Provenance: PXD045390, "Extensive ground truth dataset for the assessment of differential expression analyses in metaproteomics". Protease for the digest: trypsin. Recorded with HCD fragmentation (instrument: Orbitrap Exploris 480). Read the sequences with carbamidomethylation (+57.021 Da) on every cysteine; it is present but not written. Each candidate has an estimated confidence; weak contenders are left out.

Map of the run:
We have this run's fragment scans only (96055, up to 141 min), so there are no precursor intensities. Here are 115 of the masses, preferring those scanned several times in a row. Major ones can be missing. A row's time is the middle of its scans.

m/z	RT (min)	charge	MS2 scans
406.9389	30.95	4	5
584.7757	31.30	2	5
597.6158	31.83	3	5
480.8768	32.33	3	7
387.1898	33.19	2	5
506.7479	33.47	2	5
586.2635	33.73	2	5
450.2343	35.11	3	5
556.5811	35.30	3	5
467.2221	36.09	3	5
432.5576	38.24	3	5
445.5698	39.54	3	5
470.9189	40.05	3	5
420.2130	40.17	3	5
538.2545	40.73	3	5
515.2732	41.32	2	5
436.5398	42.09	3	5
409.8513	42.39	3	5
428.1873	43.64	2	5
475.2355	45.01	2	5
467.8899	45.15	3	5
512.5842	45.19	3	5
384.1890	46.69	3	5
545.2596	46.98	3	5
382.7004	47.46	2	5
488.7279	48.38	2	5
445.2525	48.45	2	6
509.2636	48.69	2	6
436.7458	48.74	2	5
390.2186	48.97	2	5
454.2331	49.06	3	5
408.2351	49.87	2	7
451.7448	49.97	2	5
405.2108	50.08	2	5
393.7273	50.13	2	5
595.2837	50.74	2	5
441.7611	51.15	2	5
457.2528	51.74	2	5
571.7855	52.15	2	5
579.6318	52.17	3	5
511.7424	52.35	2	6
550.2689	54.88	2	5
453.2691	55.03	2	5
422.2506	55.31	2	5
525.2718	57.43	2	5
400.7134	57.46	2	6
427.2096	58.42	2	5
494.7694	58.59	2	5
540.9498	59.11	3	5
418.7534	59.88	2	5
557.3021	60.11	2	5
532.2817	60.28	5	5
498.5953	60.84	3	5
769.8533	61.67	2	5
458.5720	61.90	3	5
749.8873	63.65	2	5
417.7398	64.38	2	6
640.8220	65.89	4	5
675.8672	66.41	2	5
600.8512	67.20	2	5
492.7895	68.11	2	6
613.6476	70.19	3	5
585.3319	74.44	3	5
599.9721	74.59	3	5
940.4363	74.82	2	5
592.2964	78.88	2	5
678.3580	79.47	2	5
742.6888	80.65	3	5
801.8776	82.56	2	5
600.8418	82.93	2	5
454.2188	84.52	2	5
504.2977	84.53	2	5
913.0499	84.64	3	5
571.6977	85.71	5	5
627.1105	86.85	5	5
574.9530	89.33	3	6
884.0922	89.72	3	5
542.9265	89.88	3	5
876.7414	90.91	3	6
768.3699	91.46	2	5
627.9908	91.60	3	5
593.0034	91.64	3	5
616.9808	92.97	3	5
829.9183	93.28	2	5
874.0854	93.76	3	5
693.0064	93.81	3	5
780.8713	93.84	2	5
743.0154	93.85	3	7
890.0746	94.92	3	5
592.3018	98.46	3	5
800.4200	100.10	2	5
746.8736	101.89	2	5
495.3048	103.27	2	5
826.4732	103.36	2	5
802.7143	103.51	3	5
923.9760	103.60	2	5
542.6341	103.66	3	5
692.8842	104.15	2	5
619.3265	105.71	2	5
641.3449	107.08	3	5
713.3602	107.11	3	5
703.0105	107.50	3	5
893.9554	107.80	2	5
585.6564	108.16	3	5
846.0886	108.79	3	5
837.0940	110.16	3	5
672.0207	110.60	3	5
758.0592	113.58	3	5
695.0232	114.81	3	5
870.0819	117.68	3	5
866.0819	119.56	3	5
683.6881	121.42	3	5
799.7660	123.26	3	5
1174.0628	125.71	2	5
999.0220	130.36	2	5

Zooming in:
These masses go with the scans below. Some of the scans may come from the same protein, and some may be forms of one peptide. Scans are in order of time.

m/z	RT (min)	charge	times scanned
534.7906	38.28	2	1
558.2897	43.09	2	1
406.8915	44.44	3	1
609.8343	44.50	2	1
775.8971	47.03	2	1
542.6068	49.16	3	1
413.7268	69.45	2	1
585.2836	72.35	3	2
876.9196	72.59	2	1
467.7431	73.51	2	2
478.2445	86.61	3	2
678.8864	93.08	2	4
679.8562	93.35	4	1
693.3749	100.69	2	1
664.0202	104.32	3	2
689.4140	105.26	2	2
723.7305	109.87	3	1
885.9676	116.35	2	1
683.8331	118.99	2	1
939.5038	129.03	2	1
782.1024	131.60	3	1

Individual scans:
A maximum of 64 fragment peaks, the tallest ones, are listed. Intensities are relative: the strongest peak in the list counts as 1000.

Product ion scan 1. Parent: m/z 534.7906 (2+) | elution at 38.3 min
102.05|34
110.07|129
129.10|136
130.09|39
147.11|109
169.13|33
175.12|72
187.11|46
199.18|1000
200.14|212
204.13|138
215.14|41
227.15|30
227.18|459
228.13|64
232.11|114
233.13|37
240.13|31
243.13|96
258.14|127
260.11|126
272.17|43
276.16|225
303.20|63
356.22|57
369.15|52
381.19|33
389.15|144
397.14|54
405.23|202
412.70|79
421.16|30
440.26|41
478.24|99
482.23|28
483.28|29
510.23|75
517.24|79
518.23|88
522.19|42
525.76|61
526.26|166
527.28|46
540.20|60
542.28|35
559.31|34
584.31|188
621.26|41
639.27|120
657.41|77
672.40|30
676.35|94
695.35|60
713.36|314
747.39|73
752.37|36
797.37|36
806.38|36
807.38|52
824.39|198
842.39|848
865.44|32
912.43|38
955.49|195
Ranking:
#1 LLEEGSHVGK - confident
From: Quinone oxidoreductase (RL1276, Q1MJT8, Rhizobium johnstonii)
Assignments:
102.05 → immonium E
110.07 → immonium H
129.10 → y_1-H2O
130.09 → y_1-NH3
147.11 → y_1
187.11 → y_2-NH3
199.18 → a_2
204.13 → y_2
215.14 → int. LE-CO
227.18 → b_2
243.13 → int. LE
303.20 → y_3
356.22 → b_3
381.19 → int. GSHV
412.70 → y_8-H2O++
440.26 → y_4
478.24 → y_9++
542.28 → b_5
584.31 → y_6
695.35 → y_7-H2O
713.36 → y_7
824.39 → y_8-H2O
842.39 → y_8
865.44 → b_8
955.49 → y_9

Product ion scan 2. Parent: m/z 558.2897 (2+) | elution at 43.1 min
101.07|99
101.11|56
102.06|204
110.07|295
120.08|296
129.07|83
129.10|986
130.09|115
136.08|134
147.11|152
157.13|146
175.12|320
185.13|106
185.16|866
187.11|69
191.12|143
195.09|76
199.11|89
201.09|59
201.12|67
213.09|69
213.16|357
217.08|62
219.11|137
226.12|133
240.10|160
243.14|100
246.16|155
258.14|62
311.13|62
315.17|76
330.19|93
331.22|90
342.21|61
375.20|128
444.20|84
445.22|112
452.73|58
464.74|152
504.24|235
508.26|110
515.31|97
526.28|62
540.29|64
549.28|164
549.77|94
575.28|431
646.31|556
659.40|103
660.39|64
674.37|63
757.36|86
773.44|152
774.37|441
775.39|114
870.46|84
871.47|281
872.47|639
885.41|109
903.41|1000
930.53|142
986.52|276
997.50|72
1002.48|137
Ranking:
#1 LVEQAAEEAR - confident
From: HTH-type transcriptional regulator TtuA (RL1255, Q1MJV9, Rhizobium johnstonii)
Assignments:
101.07 → immonium Q
102.06 → immonium E
175.12 → y_1
185.16 → a_2
201.09 → int. AE
213.16 → b_2
246.16 → y_2
375.20 → y_3
504.24 → y_4
549.28 → precursor-H2O++
549.77 → precursor-NH3++
575.28 → y_5
646.31 → y_6
774.37 → y_7
885.41 → y_8-H2O
903.41 → y_8
1002.48 → y_9

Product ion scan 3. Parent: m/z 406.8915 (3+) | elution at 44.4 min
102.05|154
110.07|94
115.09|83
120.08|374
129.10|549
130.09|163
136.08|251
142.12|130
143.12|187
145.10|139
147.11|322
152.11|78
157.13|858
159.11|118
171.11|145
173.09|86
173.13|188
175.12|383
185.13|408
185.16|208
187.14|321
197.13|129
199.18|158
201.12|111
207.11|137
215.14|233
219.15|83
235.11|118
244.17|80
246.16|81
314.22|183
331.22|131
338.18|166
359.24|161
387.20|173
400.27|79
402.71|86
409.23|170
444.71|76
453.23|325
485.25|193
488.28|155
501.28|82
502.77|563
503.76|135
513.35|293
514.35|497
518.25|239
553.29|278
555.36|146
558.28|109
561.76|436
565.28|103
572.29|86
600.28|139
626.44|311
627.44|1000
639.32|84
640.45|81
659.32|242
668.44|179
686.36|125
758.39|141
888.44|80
Ranking:
#1 LTVTGSTMRPR - confident
From: Quinone oxidoreductase (RL1276, Q1MJT8, Rhizobium johnstonii)
Assignments:
175.12 → y_1
187.14 → a_2
197.13 → b_2-H2O
215.14 → b_2
402.71 → y_7++
453.23 → y_8++
502.77 → y_9++
553.29 → y_10++
888.44 → y_8-NH3
Likely interfering peptide: VAAAM[Oxidation]VSYPHR/3 at m/z 406.54, with b_2 171.11, y_3 409.23, y_4 572.29, y_5 659.32, y_6 758.39

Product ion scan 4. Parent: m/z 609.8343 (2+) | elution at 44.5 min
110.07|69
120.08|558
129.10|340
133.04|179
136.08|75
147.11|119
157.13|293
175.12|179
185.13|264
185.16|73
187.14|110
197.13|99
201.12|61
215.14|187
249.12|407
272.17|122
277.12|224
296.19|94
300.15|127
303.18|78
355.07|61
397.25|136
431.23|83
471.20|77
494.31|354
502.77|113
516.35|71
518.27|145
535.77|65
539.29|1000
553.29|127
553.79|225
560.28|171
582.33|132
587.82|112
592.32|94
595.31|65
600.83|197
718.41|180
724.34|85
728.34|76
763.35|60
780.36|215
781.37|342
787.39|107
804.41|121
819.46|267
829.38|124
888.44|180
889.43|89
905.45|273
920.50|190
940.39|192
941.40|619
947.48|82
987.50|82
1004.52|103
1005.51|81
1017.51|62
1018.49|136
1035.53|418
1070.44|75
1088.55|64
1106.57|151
Same neutral mass as scan 3, in a different charge state and at about the same time. The peaks in common include that scan's b_2, y_1, y_9++ and y_10++.
Ranking:
#1 LTVTGSTMRPR - confident
From: Quinone oxidoreductase (RL1276, Q1MJT8, Rhizobium johnstonii)
Assignments:
175.12 → y_1
187.14 → a_2
197.13 → b_2-H2O
215.14 → b_2
272.17 → y_2
296.19 → b_3-H2O
502.77 → y_9++
553.29 → y_10++
600.83 → precursor-H2O++
787.39 → y_7-NH3
804.41 → y_7
888.44 → y_8-NH3
905.45 → y_8
947.48 → b_9
987.50 → y_9-NH3
1004.52 → y_9
1088.55 → y_10-NH3
Likely interfering peptide: FECGYEQGAR/2 at m/z 608.76, with b_2 277.12, y_3 303.18, y_4 431.23, y_5 560.28, y_7 780.36, y_8 940.39

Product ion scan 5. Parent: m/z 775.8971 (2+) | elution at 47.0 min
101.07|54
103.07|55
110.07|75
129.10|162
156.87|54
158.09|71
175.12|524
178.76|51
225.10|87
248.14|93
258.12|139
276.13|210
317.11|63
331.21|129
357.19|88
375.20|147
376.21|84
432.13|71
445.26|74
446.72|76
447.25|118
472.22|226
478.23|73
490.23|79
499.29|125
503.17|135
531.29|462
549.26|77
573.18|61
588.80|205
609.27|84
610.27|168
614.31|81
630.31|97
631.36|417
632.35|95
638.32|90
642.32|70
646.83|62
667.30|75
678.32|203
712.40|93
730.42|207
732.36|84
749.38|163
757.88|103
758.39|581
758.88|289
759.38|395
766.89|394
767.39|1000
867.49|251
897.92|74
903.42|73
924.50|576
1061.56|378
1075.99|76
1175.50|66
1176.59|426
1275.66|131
Ranking: unassigned

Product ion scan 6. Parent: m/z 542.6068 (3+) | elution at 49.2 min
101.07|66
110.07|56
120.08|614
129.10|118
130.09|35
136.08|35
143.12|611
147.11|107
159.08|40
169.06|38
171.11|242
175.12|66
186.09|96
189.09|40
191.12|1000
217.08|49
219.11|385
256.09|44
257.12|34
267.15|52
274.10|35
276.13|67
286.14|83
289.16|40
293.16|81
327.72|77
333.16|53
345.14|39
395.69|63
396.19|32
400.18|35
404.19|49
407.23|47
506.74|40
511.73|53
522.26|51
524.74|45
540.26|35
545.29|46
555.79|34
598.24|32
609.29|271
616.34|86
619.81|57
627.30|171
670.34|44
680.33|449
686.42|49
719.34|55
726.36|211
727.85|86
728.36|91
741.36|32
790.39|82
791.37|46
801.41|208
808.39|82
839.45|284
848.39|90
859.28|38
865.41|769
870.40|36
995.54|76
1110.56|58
Ranking:
#1 AVDTGADGVIVSNHGGR via the M+1 peak - confident
From: L-lactate dehydrogenase (lldD2, Q1MHK4, Rhizobium johnstonii)
Assignments:
110.07 → immonium H
143.12 → a_2
171.11 → b_2
175.12 → y_1
256.09 → int. DTG-H2O
274.10 → int. DTG
286.14 → b_3
289.16 → y_3
345.14 → int. DTGA
555.79 → y_11++
609.29 → y_6-H2O
619.81 → y_13++
627.30 → y_6
670.34 → y_14++
719.34 → y_15-NH3++
726.36 → y_7
727.85 → y_15++
728.36 → y_15++ M+1
839.45 → y_8
995.54 → y_10
1110.56 → y_11

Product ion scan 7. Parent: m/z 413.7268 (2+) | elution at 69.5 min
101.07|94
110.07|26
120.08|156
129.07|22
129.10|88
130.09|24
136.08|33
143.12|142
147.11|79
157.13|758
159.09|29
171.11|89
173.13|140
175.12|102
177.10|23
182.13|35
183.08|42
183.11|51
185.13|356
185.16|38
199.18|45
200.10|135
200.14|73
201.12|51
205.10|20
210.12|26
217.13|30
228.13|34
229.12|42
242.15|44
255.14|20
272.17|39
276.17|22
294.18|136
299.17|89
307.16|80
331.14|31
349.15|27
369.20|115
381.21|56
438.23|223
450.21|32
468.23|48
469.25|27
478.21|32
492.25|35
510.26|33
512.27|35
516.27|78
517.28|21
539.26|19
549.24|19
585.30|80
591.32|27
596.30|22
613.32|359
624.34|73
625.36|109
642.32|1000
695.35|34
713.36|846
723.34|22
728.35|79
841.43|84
Ranking: unidentified
Some peaks fit a peptide that may have been co-isolated: VAQVLDPFGHR/3 at m/z 413.56, with b_2 171.11, y_1 175.12, b_3 299.17, y_3 369.20, y_4 516.27, y_5 613.32, y_6 728.35, y_7 841.43

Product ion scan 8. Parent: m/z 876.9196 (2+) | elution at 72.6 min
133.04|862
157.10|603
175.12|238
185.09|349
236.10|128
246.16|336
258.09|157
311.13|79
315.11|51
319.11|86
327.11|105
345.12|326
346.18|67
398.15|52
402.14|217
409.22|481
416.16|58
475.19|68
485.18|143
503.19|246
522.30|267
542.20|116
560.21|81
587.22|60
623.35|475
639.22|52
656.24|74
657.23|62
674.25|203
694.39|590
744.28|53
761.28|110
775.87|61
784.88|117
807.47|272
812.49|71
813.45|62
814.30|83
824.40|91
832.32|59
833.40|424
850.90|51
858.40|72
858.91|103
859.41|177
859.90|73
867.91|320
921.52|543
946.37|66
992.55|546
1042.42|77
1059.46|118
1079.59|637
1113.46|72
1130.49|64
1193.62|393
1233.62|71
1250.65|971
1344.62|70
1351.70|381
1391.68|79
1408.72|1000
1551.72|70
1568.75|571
Ranking:
#1 SPCGTGNSANLATLYAR - confident
From: Proline racemase (prdF, Q1MM30, Rhizobium johnstonii)
Assignments:
133.04 → immonium C(cam)
157.10 → a_2
175.12 → y_1
185.09 → b_2
246.16 → y_2
258.09 → int. PC
315.11 → int. PCG
319.11 → int. CGT
327.11 → b_3-H2O
345.12 → b_3
402.14 → b_4
409.22 → y_3
416.16 → int. PCGT
475.19 → a_5
485.18 → b_5-H2O
503.19 → b_5
522.30 → y_4
542.20 → b_6-H2O
560.21 → b_6
587.22 → int. PCGTGN
623.35 → y_5
656.24 → b_7-H2O
657.23 → b_7-NH3
674.25 → b_7
694.39 → y_6
761.28 → b_8
775.87 → y_15-H2O++
784.88 → y_15++
807.47 → y_7
824.40 → y_16-H2O++
832.32 → b_9
833.40 → y_16++
867.91 → precursor-H2O++
921.52 → y_8
946.37 → b_10
992.55 → y_9
1042.42 → b_11-NH3
1059.46 → b_11
1079.59 → y_10
1113.46 → b_12-NH3
1130.49 → b_12
1193.62 → y_11
1233.62 → y_12-NH3
1250.65 → y_12
1344.62 → b_14
1351.70 → y_13
1391.68 → y_14-NH3
1408.72 → y_14
1551.72 → y_15-NH3
1568.75 → y_15

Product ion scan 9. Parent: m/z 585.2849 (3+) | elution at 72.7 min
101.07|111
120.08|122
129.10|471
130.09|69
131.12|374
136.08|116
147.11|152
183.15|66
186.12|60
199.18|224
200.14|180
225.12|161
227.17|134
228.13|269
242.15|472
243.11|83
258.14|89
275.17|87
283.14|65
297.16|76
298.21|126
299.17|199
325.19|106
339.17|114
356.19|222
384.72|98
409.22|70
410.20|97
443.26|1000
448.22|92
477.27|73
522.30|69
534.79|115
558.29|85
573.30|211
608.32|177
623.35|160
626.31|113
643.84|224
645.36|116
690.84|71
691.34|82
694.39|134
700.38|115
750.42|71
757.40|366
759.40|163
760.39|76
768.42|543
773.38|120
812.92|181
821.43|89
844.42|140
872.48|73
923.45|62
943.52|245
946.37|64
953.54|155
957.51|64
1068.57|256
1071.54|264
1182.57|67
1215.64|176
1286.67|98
Ranking:
#1 SPCGTGNSANLATLYAR via the M+1 peak - fairly confident
From: Proline racemase (prdF, Q1MM30, Rhizobium johnstonii)
Assignments:
136.08 → immonium Y
409.22 → y_3
522.30 → y_4
623.35 → y_5
694.39 → y_6
946.37 → b_10

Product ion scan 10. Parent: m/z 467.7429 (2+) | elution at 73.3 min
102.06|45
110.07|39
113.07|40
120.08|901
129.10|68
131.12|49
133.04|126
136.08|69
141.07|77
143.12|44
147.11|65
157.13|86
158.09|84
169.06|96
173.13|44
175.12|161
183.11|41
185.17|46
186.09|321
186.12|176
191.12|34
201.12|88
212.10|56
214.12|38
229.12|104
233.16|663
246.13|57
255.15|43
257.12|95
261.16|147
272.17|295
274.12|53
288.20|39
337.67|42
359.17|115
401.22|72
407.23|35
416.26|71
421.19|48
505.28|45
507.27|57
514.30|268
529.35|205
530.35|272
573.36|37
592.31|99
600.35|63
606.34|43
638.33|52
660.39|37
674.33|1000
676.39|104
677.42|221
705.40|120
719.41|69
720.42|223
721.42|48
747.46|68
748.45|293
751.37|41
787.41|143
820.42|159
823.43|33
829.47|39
Ranking:
#1 FLCLEPR - confident
From: Proline racemase (prdF, Q1MM30, Rhizobium johnstonii)
Assignments:
102.06 → immonium E
120.08 → immonium F
133.04 → immonium C(cam)
158.09 → y_1-NH3
175.12 → y_1
233.16 → a_2
246.13 → int. LC-CO
255.15 → y_2-NH3
261.16 → b_2
272.17 → y_2
274.12 → int. LC
337.67 → y_5++
401.22 → y_3
421.19 → b_3
514.30 → y_4
674.33 → y_5
787.41 → y_6

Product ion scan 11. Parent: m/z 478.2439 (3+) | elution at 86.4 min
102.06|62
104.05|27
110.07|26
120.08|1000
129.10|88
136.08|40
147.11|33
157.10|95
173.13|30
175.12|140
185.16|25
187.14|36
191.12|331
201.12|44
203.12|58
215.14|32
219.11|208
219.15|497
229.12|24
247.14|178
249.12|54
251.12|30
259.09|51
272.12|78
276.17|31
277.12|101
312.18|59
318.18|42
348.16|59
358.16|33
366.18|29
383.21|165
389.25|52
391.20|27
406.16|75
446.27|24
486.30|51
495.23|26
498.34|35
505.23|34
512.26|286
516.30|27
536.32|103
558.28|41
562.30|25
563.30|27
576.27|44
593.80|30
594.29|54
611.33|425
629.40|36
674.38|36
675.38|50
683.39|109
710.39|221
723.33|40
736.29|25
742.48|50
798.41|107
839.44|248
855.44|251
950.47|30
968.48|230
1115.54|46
Ranking:
#1 VFAFEEVVEAHR - confident
From: Quinone oxidoreductase (RL1276, Q1MJT8, Rhizobium johnstonii)
Assignments:
102.06 → immonium E
110.07 → immonium H
120.08 → immonium F
175.12 → y_1
191.12 → int. FA-CO
201.12 → int. EV-CO
219.11 → int. FA
219.15 → a_2
229.12 → int. EV
247.14 → b_2
249.12 → int. FE-CO
259.09 → int. EE
277.12 → int. FE
312.18 → y_2
318.18 → b_3
348.16 → int. AFE
358.16 → int. EEV
366.18 → int. FAF
383.21 → y_3
406.16 → int. FEE
495.23 → y_4-NH3
505.23 → int. FEEV
512.26 → y_4
558.28 → y_9++
593.80 → y_10++
594.29 → b_5
611.33 → y_5
710.39 → y_6
723.33 → b_6
839.44 → y_7
950.47 → y_8-H2O
968.48 → y_8
1115.54 → y_9

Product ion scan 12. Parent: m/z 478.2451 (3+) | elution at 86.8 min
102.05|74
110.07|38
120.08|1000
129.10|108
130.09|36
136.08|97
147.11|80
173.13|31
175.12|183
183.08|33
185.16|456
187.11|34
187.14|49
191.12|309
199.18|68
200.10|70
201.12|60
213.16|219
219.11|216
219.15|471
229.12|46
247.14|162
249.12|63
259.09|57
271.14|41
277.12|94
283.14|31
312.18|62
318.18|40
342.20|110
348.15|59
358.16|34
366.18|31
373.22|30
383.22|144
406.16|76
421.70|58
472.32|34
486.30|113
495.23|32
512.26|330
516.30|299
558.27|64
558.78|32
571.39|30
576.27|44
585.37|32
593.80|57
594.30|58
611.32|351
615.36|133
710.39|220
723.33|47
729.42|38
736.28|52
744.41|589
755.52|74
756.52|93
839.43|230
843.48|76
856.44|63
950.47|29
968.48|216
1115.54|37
The same precursor as scan 11 and at about the same time. The peaks in common include scan 11's y_4, y_5, y_6, y_7, y_8, y_9, y_9++ and y_10++.
Ranking:
#1 VFAFEEVVEAHR - confident
From: Quinone oxidoreductase (RL1276, Q1MJT8, Rhizobium johnstonii)
Assignments:
102.05 → immonium E
110.07 → immonium H
120.08 → immonium F
175.12 → y_1
191.12 → int. FA-CO
201.12 → int. EV-CO
219.11 → int. FA
219.15 → a_2
229.12 → int. EV
247.14 → b_2
249.12 → int. FE-CO
259.09 → int. EE
277.12 → int. FE
312.18 → y_2
318.18 → b_3
348.15 → int. AFE
358.16 → int. EEV
366.18 → int. FAF
383.22 → y_3
406.16 → int. FEE
495.23 → y_4-NH3
512.26 → y_4
558.27 → y_9++
593.80 → y_10++
594.30 → y_10++ M+1
611.32 → y_5
710.39 → y_6
723.33 → b_6
839.43 → y_7
950.47 → y_8-H2O
968.48 → y_8
1115.54 → y_9

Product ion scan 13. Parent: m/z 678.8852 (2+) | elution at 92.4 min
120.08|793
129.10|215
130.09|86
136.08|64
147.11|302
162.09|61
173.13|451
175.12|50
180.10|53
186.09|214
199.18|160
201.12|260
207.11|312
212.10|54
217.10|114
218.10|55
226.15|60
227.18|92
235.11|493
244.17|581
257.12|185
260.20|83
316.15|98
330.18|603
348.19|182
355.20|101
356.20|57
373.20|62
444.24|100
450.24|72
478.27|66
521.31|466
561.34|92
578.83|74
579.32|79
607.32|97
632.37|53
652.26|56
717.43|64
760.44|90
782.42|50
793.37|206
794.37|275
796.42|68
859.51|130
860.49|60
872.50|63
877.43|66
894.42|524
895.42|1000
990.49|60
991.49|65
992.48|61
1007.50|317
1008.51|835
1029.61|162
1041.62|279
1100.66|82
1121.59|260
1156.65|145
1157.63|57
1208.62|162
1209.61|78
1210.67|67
Ranking:
#1 ANAAGLVQAGMILK - fairly confident
From: Proline racemase (prdF, Q1MM30, Rhizobium johnstonii)
Assignments:
129.10 → y_1-H2O
130.09 → y_1-NH3
147.11 → y_1
186.09 → b_2
257.12 → b_3
260.20 → y_2
561.34 → y_5
579.32 → b_7-H2O
632.37 → y_6
760.44 → y_7
796.42 → b_9
859.51 → y_8
1029.61 → y_10
1100.66 → y_11
1210.67 → b_13
Likely interfering peptide: FSILTDAYAEPK/2 at m/z 677.85, with b_2 235.11, y_2 244.17, b_3 348.19, y_4 444.24, y_7 793.37, y_8 894.42, y_9 1007.50

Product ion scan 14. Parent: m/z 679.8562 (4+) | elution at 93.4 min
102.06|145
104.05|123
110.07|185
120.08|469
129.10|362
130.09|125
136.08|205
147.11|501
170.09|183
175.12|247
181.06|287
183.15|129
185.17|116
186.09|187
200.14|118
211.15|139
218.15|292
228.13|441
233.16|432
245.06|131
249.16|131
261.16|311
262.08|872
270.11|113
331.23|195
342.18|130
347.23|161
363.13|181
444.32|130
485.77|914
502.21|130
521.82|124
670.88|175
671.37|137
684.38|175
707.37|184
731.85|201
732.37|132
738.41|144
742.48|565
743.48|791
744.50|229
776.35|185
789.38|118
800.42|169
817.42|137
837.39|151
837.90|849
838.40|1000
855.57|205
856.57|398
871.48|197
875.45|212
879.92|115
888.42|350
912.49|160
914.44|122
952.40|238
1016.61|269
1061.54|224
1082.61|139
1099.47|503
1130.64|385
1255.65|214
Ranking:
#1 IPGDTIAAQLHWLNTDPKGDELRR - tentative
From: Proline racemase (prdF, Q1MM30, Rhizobium johnstonii), if the peptide is right
Assignments:
102.06 → immonium E
110.07 → immonium H
175.12 → y_1
183.15 → a_2
211.15 → b_2
485.77 → y_8++
707.37 → y_12++
800.42 → y_13++
Likely interfering peptide: INNCIGQILLAK/2 at m/z 678.89, with y_1 147.11, y_2 218.15, b_2 228.13, y_3 331.23, b_3 342.18, y_4 444.32, y_7 742.48

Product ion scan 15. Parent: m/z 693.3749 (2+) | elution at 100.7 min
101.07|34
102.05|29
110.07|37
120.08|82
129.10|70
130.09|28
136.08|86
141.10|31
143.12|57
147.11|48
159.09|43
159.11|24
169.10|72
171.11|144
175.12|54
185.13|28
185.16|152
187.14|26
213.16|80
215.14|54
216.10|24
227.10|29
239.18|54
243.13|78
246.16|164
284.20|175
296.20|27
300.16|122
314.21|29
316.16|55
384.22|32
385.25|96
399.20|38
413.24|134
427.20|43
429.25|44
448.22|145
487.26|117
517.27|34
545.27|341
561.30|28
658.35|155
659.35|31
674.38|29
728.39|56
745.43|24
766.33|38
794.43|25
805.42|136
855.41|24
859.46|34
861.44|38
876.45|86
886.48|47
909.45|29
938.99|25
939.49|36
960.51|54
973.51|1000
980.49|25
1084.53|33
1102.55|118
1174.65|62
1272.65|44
Ranking:
#1 IGIEPAFLPSDAR - confident
From: Proline dipeptidase (pRL120598, Q1M3L6, Rhizobium johnstonii)
Assignments:
102.05 → immonium E
120.08 → immonium F
141.10 → int. PA-CO
143.12 → a_2
169.10 → int. PA
171.11 → b_2
175.12 → y_1
215.14 → int. IE-CO
227.10 → int. EP
243.13 → int. IE
246.16 → y_2
284.20 → b_3
300.16 → int. GIE
316.16 → int. PAF
385.25 → a_4
413.24 → b_4
429.25 → int. PAFL
487.26 → y_9++
545.27 → y_5
658.35 → y_6
805.42 → y_7
876.45 → y_8
973.51 → y_9
1102.55 → y_10
1272.65 → y_12
Likely interfering peptide: VITLTNALLPGM[Oxidation]K/2 at m/z 693.91, with y_1 147.11, b_2 213.16, b_3 314.21, y_4 448.22, y_5 561.30, y_7 745.43, y_9 960.51, y_11 1174.65

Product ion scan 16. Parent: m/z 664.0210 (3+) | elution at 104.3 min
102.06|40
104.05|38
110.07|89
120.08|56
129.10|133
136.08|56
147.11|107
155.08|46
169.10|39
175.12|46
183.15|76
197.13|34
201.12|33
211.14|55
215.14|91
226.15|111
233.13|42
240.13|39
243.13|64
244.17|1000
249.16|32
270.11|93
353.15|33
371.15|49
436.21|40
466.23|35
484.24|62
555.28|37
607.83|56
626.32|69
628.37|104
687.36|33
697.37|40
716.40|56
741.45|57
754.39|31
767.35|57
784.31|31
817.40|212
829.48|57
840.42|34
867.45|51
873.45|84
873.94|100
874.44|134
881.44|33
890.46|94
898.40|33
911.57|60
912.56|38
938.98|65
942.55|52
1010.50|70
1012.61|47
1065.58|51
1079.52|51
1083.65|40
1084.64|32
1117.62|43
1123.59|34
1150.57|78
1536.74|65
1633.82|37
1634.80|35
Ranking:
#1 IPGDTIAAQLHWLNTDPK - confident
From: Proline racemase (prdF, Q1MM30, Rhizobium johnstonii)
Assignments:
110.07 → immonium H
129.10 → y_1-H2O
147.11 → y_1
155.08 → int. PG
183.15 → a_2
197.13 → int. TI-H2O
211.14 → b_2
215.14 → int. TI
226.15 → y_2-H2O
244.17 → y_2
270.11 → int. PGD
371.15 → int. PGDT
466.23 → b_5-H2O
484.24 → b_5
555.28 → int. PGDTIA
626.32 → y_10++
687.36 → y_6
697.37 → y_12++
867.45 → b_9
873.45 → y_7
873.94 → b_16++
874.44 → b_16++ M+1
881.44 → y_16-H2O++
890.46 → y_16++
938.98 → y_17++
1010.50 → y_8
1117.62 → b_11
1123.59 → y_9

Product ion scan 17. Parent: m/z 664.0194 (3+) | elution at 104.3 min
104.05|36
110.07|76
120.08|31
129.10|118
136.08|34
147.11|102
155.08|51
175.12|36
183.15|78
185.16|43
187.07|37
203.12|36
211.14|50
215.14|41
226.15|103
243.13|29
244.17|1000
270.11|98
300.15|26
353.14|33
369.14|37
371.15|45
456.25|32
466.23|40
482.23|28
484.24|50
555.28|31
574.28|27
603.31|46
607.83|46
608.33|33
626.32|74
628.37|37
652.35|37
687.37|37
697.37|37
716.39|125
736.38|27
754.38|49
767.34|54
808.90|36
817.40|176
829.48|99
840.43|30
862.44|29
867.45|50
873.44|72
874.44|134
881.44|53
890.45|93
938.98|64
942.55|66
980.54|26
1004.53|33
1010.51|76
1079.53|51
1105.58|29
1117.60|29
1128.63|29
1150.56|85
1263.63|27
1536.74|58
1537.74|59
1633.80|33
The same precursor as scan 16 and at about the same time. Shared peaks include that scan's y_2, y_6, y_7, y_8, y_10++, y_12++, y_16++ and y_17++.
Ranking:
#1 IPGDTIAAQLHWLNTDPK - confident
From: Proline racemase (prdF, Q1MM30, Rhizobium johnstonii)
Assignments:
110.07 → immonium H
129.10 → y_1-H2O
147.11 → y_1
155.08 → int. PG
183.15 → a_2
211.14 → b_2
215.14 → int. TI
226.15 → y_2-H2O
244.17 → y_2
270.11 → int. PGD
456.25 → a_5
466.23 → b_5-H2O
484.24 → b_5
555.28 → int. PGDTIA
574.28 → y_5
626.32 → y_10++
652.35 → b_12++
687.37 → y_6
697.37 → y_12++
867.45 → b_9
873.44 → y_7
881.44 → y_16-H2O++
890.45 → y_16++
938.98 → y_17++
980.54 → b_10
1010.51 → y_8
1105.58 → y_9-H2O
1117.60 → b_11

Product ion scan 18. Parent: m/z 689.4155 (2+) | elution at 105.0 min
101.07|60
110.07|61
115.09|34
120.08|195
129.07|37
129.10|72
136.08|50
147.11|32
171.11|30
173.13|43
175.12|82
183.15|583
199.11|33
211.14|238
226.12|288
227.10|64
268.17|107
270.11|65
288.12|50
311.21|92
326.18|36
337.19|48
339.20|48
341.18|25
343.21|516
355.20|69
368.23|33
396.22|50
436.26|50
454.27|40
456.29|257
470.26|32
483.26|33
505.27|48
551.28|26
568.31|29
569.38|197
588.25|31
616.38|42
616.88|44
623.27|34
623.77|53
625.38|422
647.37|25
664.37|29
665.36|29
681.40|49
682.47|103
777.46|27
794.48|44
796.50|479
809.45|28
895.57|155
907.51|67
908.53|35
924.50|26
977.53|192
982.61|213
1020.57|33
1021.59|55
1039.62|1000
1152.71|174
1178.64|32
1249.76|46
Ranking:
#1 GAPIGSVNLLLPAR - confident
From: Proline racemase (prdF, Q1MM30, Rhizobium johnstonii)
Assignments:
101.07 → a_2
129.07 → b_2
171.11 → int. IG
175.12 → y_1
183.15 → int. PI-CO
211.14 → int. PI
226.12 → b_3
268.17 → int. PIG
311.21 → a_4
326.18 → y_3-NH3
339.20 → b_4
343.21 → y_3
355.20 → int. PIGS
368.23 → a_5
396.22 → b_5
454.27 → int. PIGSV
456.29 → y_4
483.26 → b_6
568.31 → int. PIGSVN
569.38 → y_5
616.38 → y_12-H2O++
616.88 → y_12-H2O++ M+1
625.38 → y_12++
682.47 → y_6
796.50 → y_7
809.45 → b_9
895.57 → y_8
982.61 → y_9
1039.62 → y_10
1152.71 → y_11
1249.76 → y_12

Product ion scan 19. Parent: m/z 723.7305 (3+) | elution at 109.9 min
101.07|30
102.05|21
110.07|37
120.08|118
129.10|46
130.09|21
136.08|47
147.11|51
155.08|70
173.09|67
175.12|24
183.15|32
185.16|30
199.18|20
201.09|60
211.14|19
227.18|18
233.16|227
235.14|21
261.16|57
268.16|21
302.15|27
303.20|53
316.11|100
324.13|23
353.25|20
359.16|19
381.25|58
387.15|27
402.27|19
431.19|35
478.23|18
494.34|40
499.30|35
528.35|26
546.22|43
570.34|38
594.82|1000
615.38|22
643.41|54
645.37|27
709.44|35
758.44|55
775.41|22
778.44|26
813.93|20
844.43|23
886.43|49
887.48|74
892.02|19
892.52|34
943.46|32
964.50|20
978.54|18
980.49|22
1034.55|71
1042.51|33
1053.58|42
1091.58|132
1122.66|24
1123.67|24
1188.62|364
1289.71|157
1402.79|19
Ranking: no peptide assigned

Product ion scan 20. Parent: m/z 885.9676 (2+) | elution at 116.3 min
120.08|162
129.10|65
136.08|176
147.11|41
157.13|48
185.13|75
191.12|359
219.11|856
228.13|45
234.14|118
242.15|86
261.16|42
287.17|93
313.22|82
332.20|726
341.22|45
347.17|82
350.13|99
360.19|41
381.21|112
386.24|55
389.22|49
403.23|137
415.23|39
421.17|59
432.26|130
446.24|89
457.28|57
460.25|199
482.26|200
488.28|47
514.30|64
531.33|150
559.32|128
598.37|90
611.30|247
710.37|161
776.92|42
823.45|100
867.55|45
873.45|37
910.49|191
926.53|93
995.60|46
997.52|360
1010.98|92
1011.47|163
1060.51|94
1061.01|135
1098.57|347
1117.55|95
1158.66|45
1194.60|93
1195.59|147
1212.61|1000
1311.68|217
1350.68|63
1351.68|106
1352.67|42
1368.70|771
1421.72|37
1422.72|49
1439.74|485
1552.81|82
Ranking:
#1 AFLAGVNTSSLVETFSK - confident
From: Ammonium transporter (amtB, Q1MAJ0, Rhizobium johnstonii)
Assignments:
120.08 → immonium F
129.10 → y_1-H2O
147.11 → y_1
157.13 → int. LA-CO
185.13 → int. LA
191.12 → a_2
219.11 → b_2
228.13 → int. AGV
234.14 → y_2
242.15 → int. LAG
261.16 → int. FL
332.20 → b_3
341.22 → int. LAGV
381.21 → y_3
389.22 → int. FLAG
403.23 → b_4
432.26 → a_5
460.25 → b_5
482.26 → y_4
531.33 → a_6
559.32 → b_6
611.30 → y_5
710.37 → y_6
776.92 → y_15++
823.45 → y_7
910.49 → y_8
997.52 → y_9
1098.57 → y_10
1194.60 → y_11-H2O
1195.59 → y_11-NH3
1212.61 → y_11
1311.68 → y_12
1350.68 → y_13-H2O
1351.68 → y_13-NH3
1368.70 → y_13
1421.72 → y_14-H2O
1422.72 → y_14-NH3
1439.74 → y_14
1552.81 → y_15

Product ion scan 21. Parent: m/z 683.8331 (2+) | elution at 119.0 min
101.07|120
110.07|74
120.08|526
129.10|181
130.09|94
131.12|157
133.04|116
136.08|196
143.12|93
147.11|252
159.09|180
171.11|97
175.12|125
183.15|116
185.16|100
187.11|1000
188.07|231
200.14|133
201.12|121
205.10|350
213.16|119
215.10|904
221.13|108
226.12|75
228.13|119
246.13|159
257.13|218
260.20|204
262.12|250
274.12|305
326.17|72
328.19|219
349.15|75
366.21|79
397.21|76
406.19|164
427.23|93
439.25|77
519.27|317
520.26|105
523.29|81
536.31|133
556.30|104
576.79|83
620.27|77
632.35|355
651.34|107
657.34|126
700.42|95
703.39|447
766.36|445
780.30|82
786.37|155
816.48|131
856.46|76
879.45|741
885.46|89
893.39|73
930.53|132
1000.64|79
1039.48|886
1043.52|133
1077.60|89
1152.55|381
Ranking:
#1 DVLCLDDFEIK - confident
From: L-lactate dehydrogenase (lldD2, Q1MHK4, Rhizobium johnstonii)
Assignments:
120.08 → immonium F
129.10 → y_1-H2O
130.09 → y_1-NH3
133.04 → immonium C(cam)
147.11 → y_1
185.16 → int. VL-CO
187.11 → a_2
213.16 → int. VL
215.10 → b_2
246.13 → int. LC-CO
260.20 → y_2
274.12 → int. LC
326.17 → y_5++
328.19 → b_3
536.31 → y_4
576.79 → y_9++
651.34 → y_5
766.36 → y_6
879.45 → y_7
1039.48 → y_8
1152.55 → y_9

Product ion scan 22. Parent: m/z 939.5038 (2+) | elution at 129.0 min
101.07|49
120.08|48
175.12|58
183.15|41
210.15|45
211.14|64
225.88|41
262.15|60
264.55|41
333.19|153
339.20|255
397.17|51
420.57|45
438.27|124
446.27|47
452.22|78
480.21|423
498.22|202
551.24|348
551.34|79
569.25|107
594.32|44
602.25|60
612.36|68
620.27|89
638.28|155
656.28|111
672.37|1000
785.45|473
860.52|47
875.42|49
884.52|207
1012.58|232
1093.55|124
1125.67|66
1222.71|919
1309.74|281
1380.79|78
Ranking:
#1 [Gln->pyro-Glu]-QLDGTASPLQVLPEIASR - confident
From: L-lactate dehydrogenase (lldD2, Q1MHK4, Rhizobium johnstonii)
Assignments:
101.07 → immonium Q
175.12 → y_1
183.15 → int. PL-CO
211.14 → int. PL
262.15 → y_2
333.19 → y_3
339.20 → int. PLQ
397.17 → b_4
438.27 → int. PLQV
446.27 → y_4
480.21 → b_5-H2O
498.22 → b_5
551.24 → b_6-H2O
569.25 → b_6
638.28 → b_7-H2O
656.28 → b_7
672.37 → y_6
785.45 → y_7
884.52 → y_8
1012.58 → y_9
1093.55 → b_11
1125.67 → y_10
1222.71 → y_11
1309.74 → y_12
1380.79 → y_13

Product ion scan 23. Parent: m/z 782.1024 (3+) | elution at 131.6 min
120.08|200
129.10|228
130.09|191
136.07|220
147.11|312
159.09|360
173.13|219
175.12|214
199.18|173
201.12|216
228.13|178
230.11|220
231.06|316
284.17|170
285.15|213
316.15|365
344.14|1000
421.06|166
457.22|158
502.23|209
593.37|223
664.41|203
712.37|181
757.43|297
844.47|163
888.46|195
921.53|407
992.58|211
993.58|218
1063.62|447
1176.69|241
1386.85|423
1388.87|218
Ranking:
#1 DDLLSEVWPLLAAGTVAPVIHK - confident
From: Quinone oxidoreductase (RL1276, Q1MJT8, Rhizobium johnstonii)
Assignments:
129.10 → y_1-H2O
130.09 → y_1-NH3
147.11 → y_1
159.09 → immonium W
173.13 → int. LS-CO
201.12 → int. LS
230.11 → int. AGT
231.06 → b_2
284.17 → y_2
316.15 → a_3
344.14 → b_3
457.22 → b_4
593.37 → y_5
664.41 → y_6
921.53 → y_9
992.58 → y_10
993.58 → y_10 M+1
1063.62 → y_11
1176.69 → y_12
1386.85 → y_14

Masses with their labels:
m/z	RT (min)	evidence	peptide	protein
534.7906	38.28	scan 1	LLEEGSHVGK	Quinone oxidoreductase (Q1MJT8)
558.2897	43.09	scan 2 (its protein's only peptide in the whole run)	LVEQAAEEAR	HTH-type transcriptional regulator TtuA (Q1MJV9) (rests on one peptide)
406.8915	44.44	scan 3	LTVTGSTMRPR	Quinone oxidoreductase (Q1MJT8)
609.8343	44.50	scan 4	LTVTGSTMRPR	Quinone oxidoreductase (Q1MJT8)
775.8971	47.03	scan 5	unlabelled	-
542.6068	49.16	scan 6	AVDTGADGVIVSNHGGR via the M+1 peak	lldD2
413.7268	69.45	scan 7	unlabelled	-
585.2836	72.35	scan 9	SPCGTGNSANLATLYAR via the M+1 peak	prdF
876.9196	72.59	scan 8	SPCGTGNSANLATLYAR	prdF
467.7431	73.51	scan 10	FLCLEPR	prdF
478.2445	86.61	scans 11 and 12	VFAFEEVVEAHR	Quinone oxidoreductase (Q1MJT8)
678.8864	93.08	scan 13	ANAAGLVQAGMILK	prdF
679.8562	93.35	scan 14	IPGDTIAAQLHWLNTDPKGDELRR (uncertain)	prdF, if the peptide is right
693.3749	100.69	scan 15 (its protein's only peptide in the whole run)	IGIEPAFLPSDAR	Proline dipeptidase (Q1M3L6) (rests on one peptide)
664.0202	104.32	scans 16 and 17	IPGDTIAAQLHWLNTDPK	prdF
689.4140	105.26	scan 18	GAPIGSVNLLLPAR	prdF
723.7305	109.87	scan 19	unlabelled	-
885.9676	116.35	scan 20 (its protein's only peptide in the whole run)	AFLAGVNTSSLVETFSK	amtB (rests on one peptide)
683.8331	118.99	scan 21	DVLCLDDFEIK	lldD2
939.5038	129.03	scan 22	[Gln->pyro-Glu]-QLDGTASPLQVLPEIASR	lldD2
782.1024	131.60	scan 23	DDLLSEVWPLLAAGTVAPVIHK	Quinone oxidoreductase (Q1MJT8)

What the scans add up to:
- Scans 1, 3, 4, 11, 12 and 23: 4 peptides of Quinone oxidoreductase (RL1276, Q1MJT8, Rhizobium johnstonii). These scans cover residues 263-273 and 283-326 of its 332 residues.
- Scans 6, 21 and 22: 3 peptides of L-lactate dehydrogenase (lldD2, Q1MHK4, Rhizobium johnstonii). These scans cover residues 17-27 and 279-313 of its 395 residues.
- Scans 8, 9, 10, 13, 16, 17 and 18: 5 peptides of Proline racemase (prdF, Q1MM30, Rhizobium johnstonii). These scans cover residues 29-46, 53-73, 192-205 and 253-269 of its 345 residues. Scan 14 may belong here too.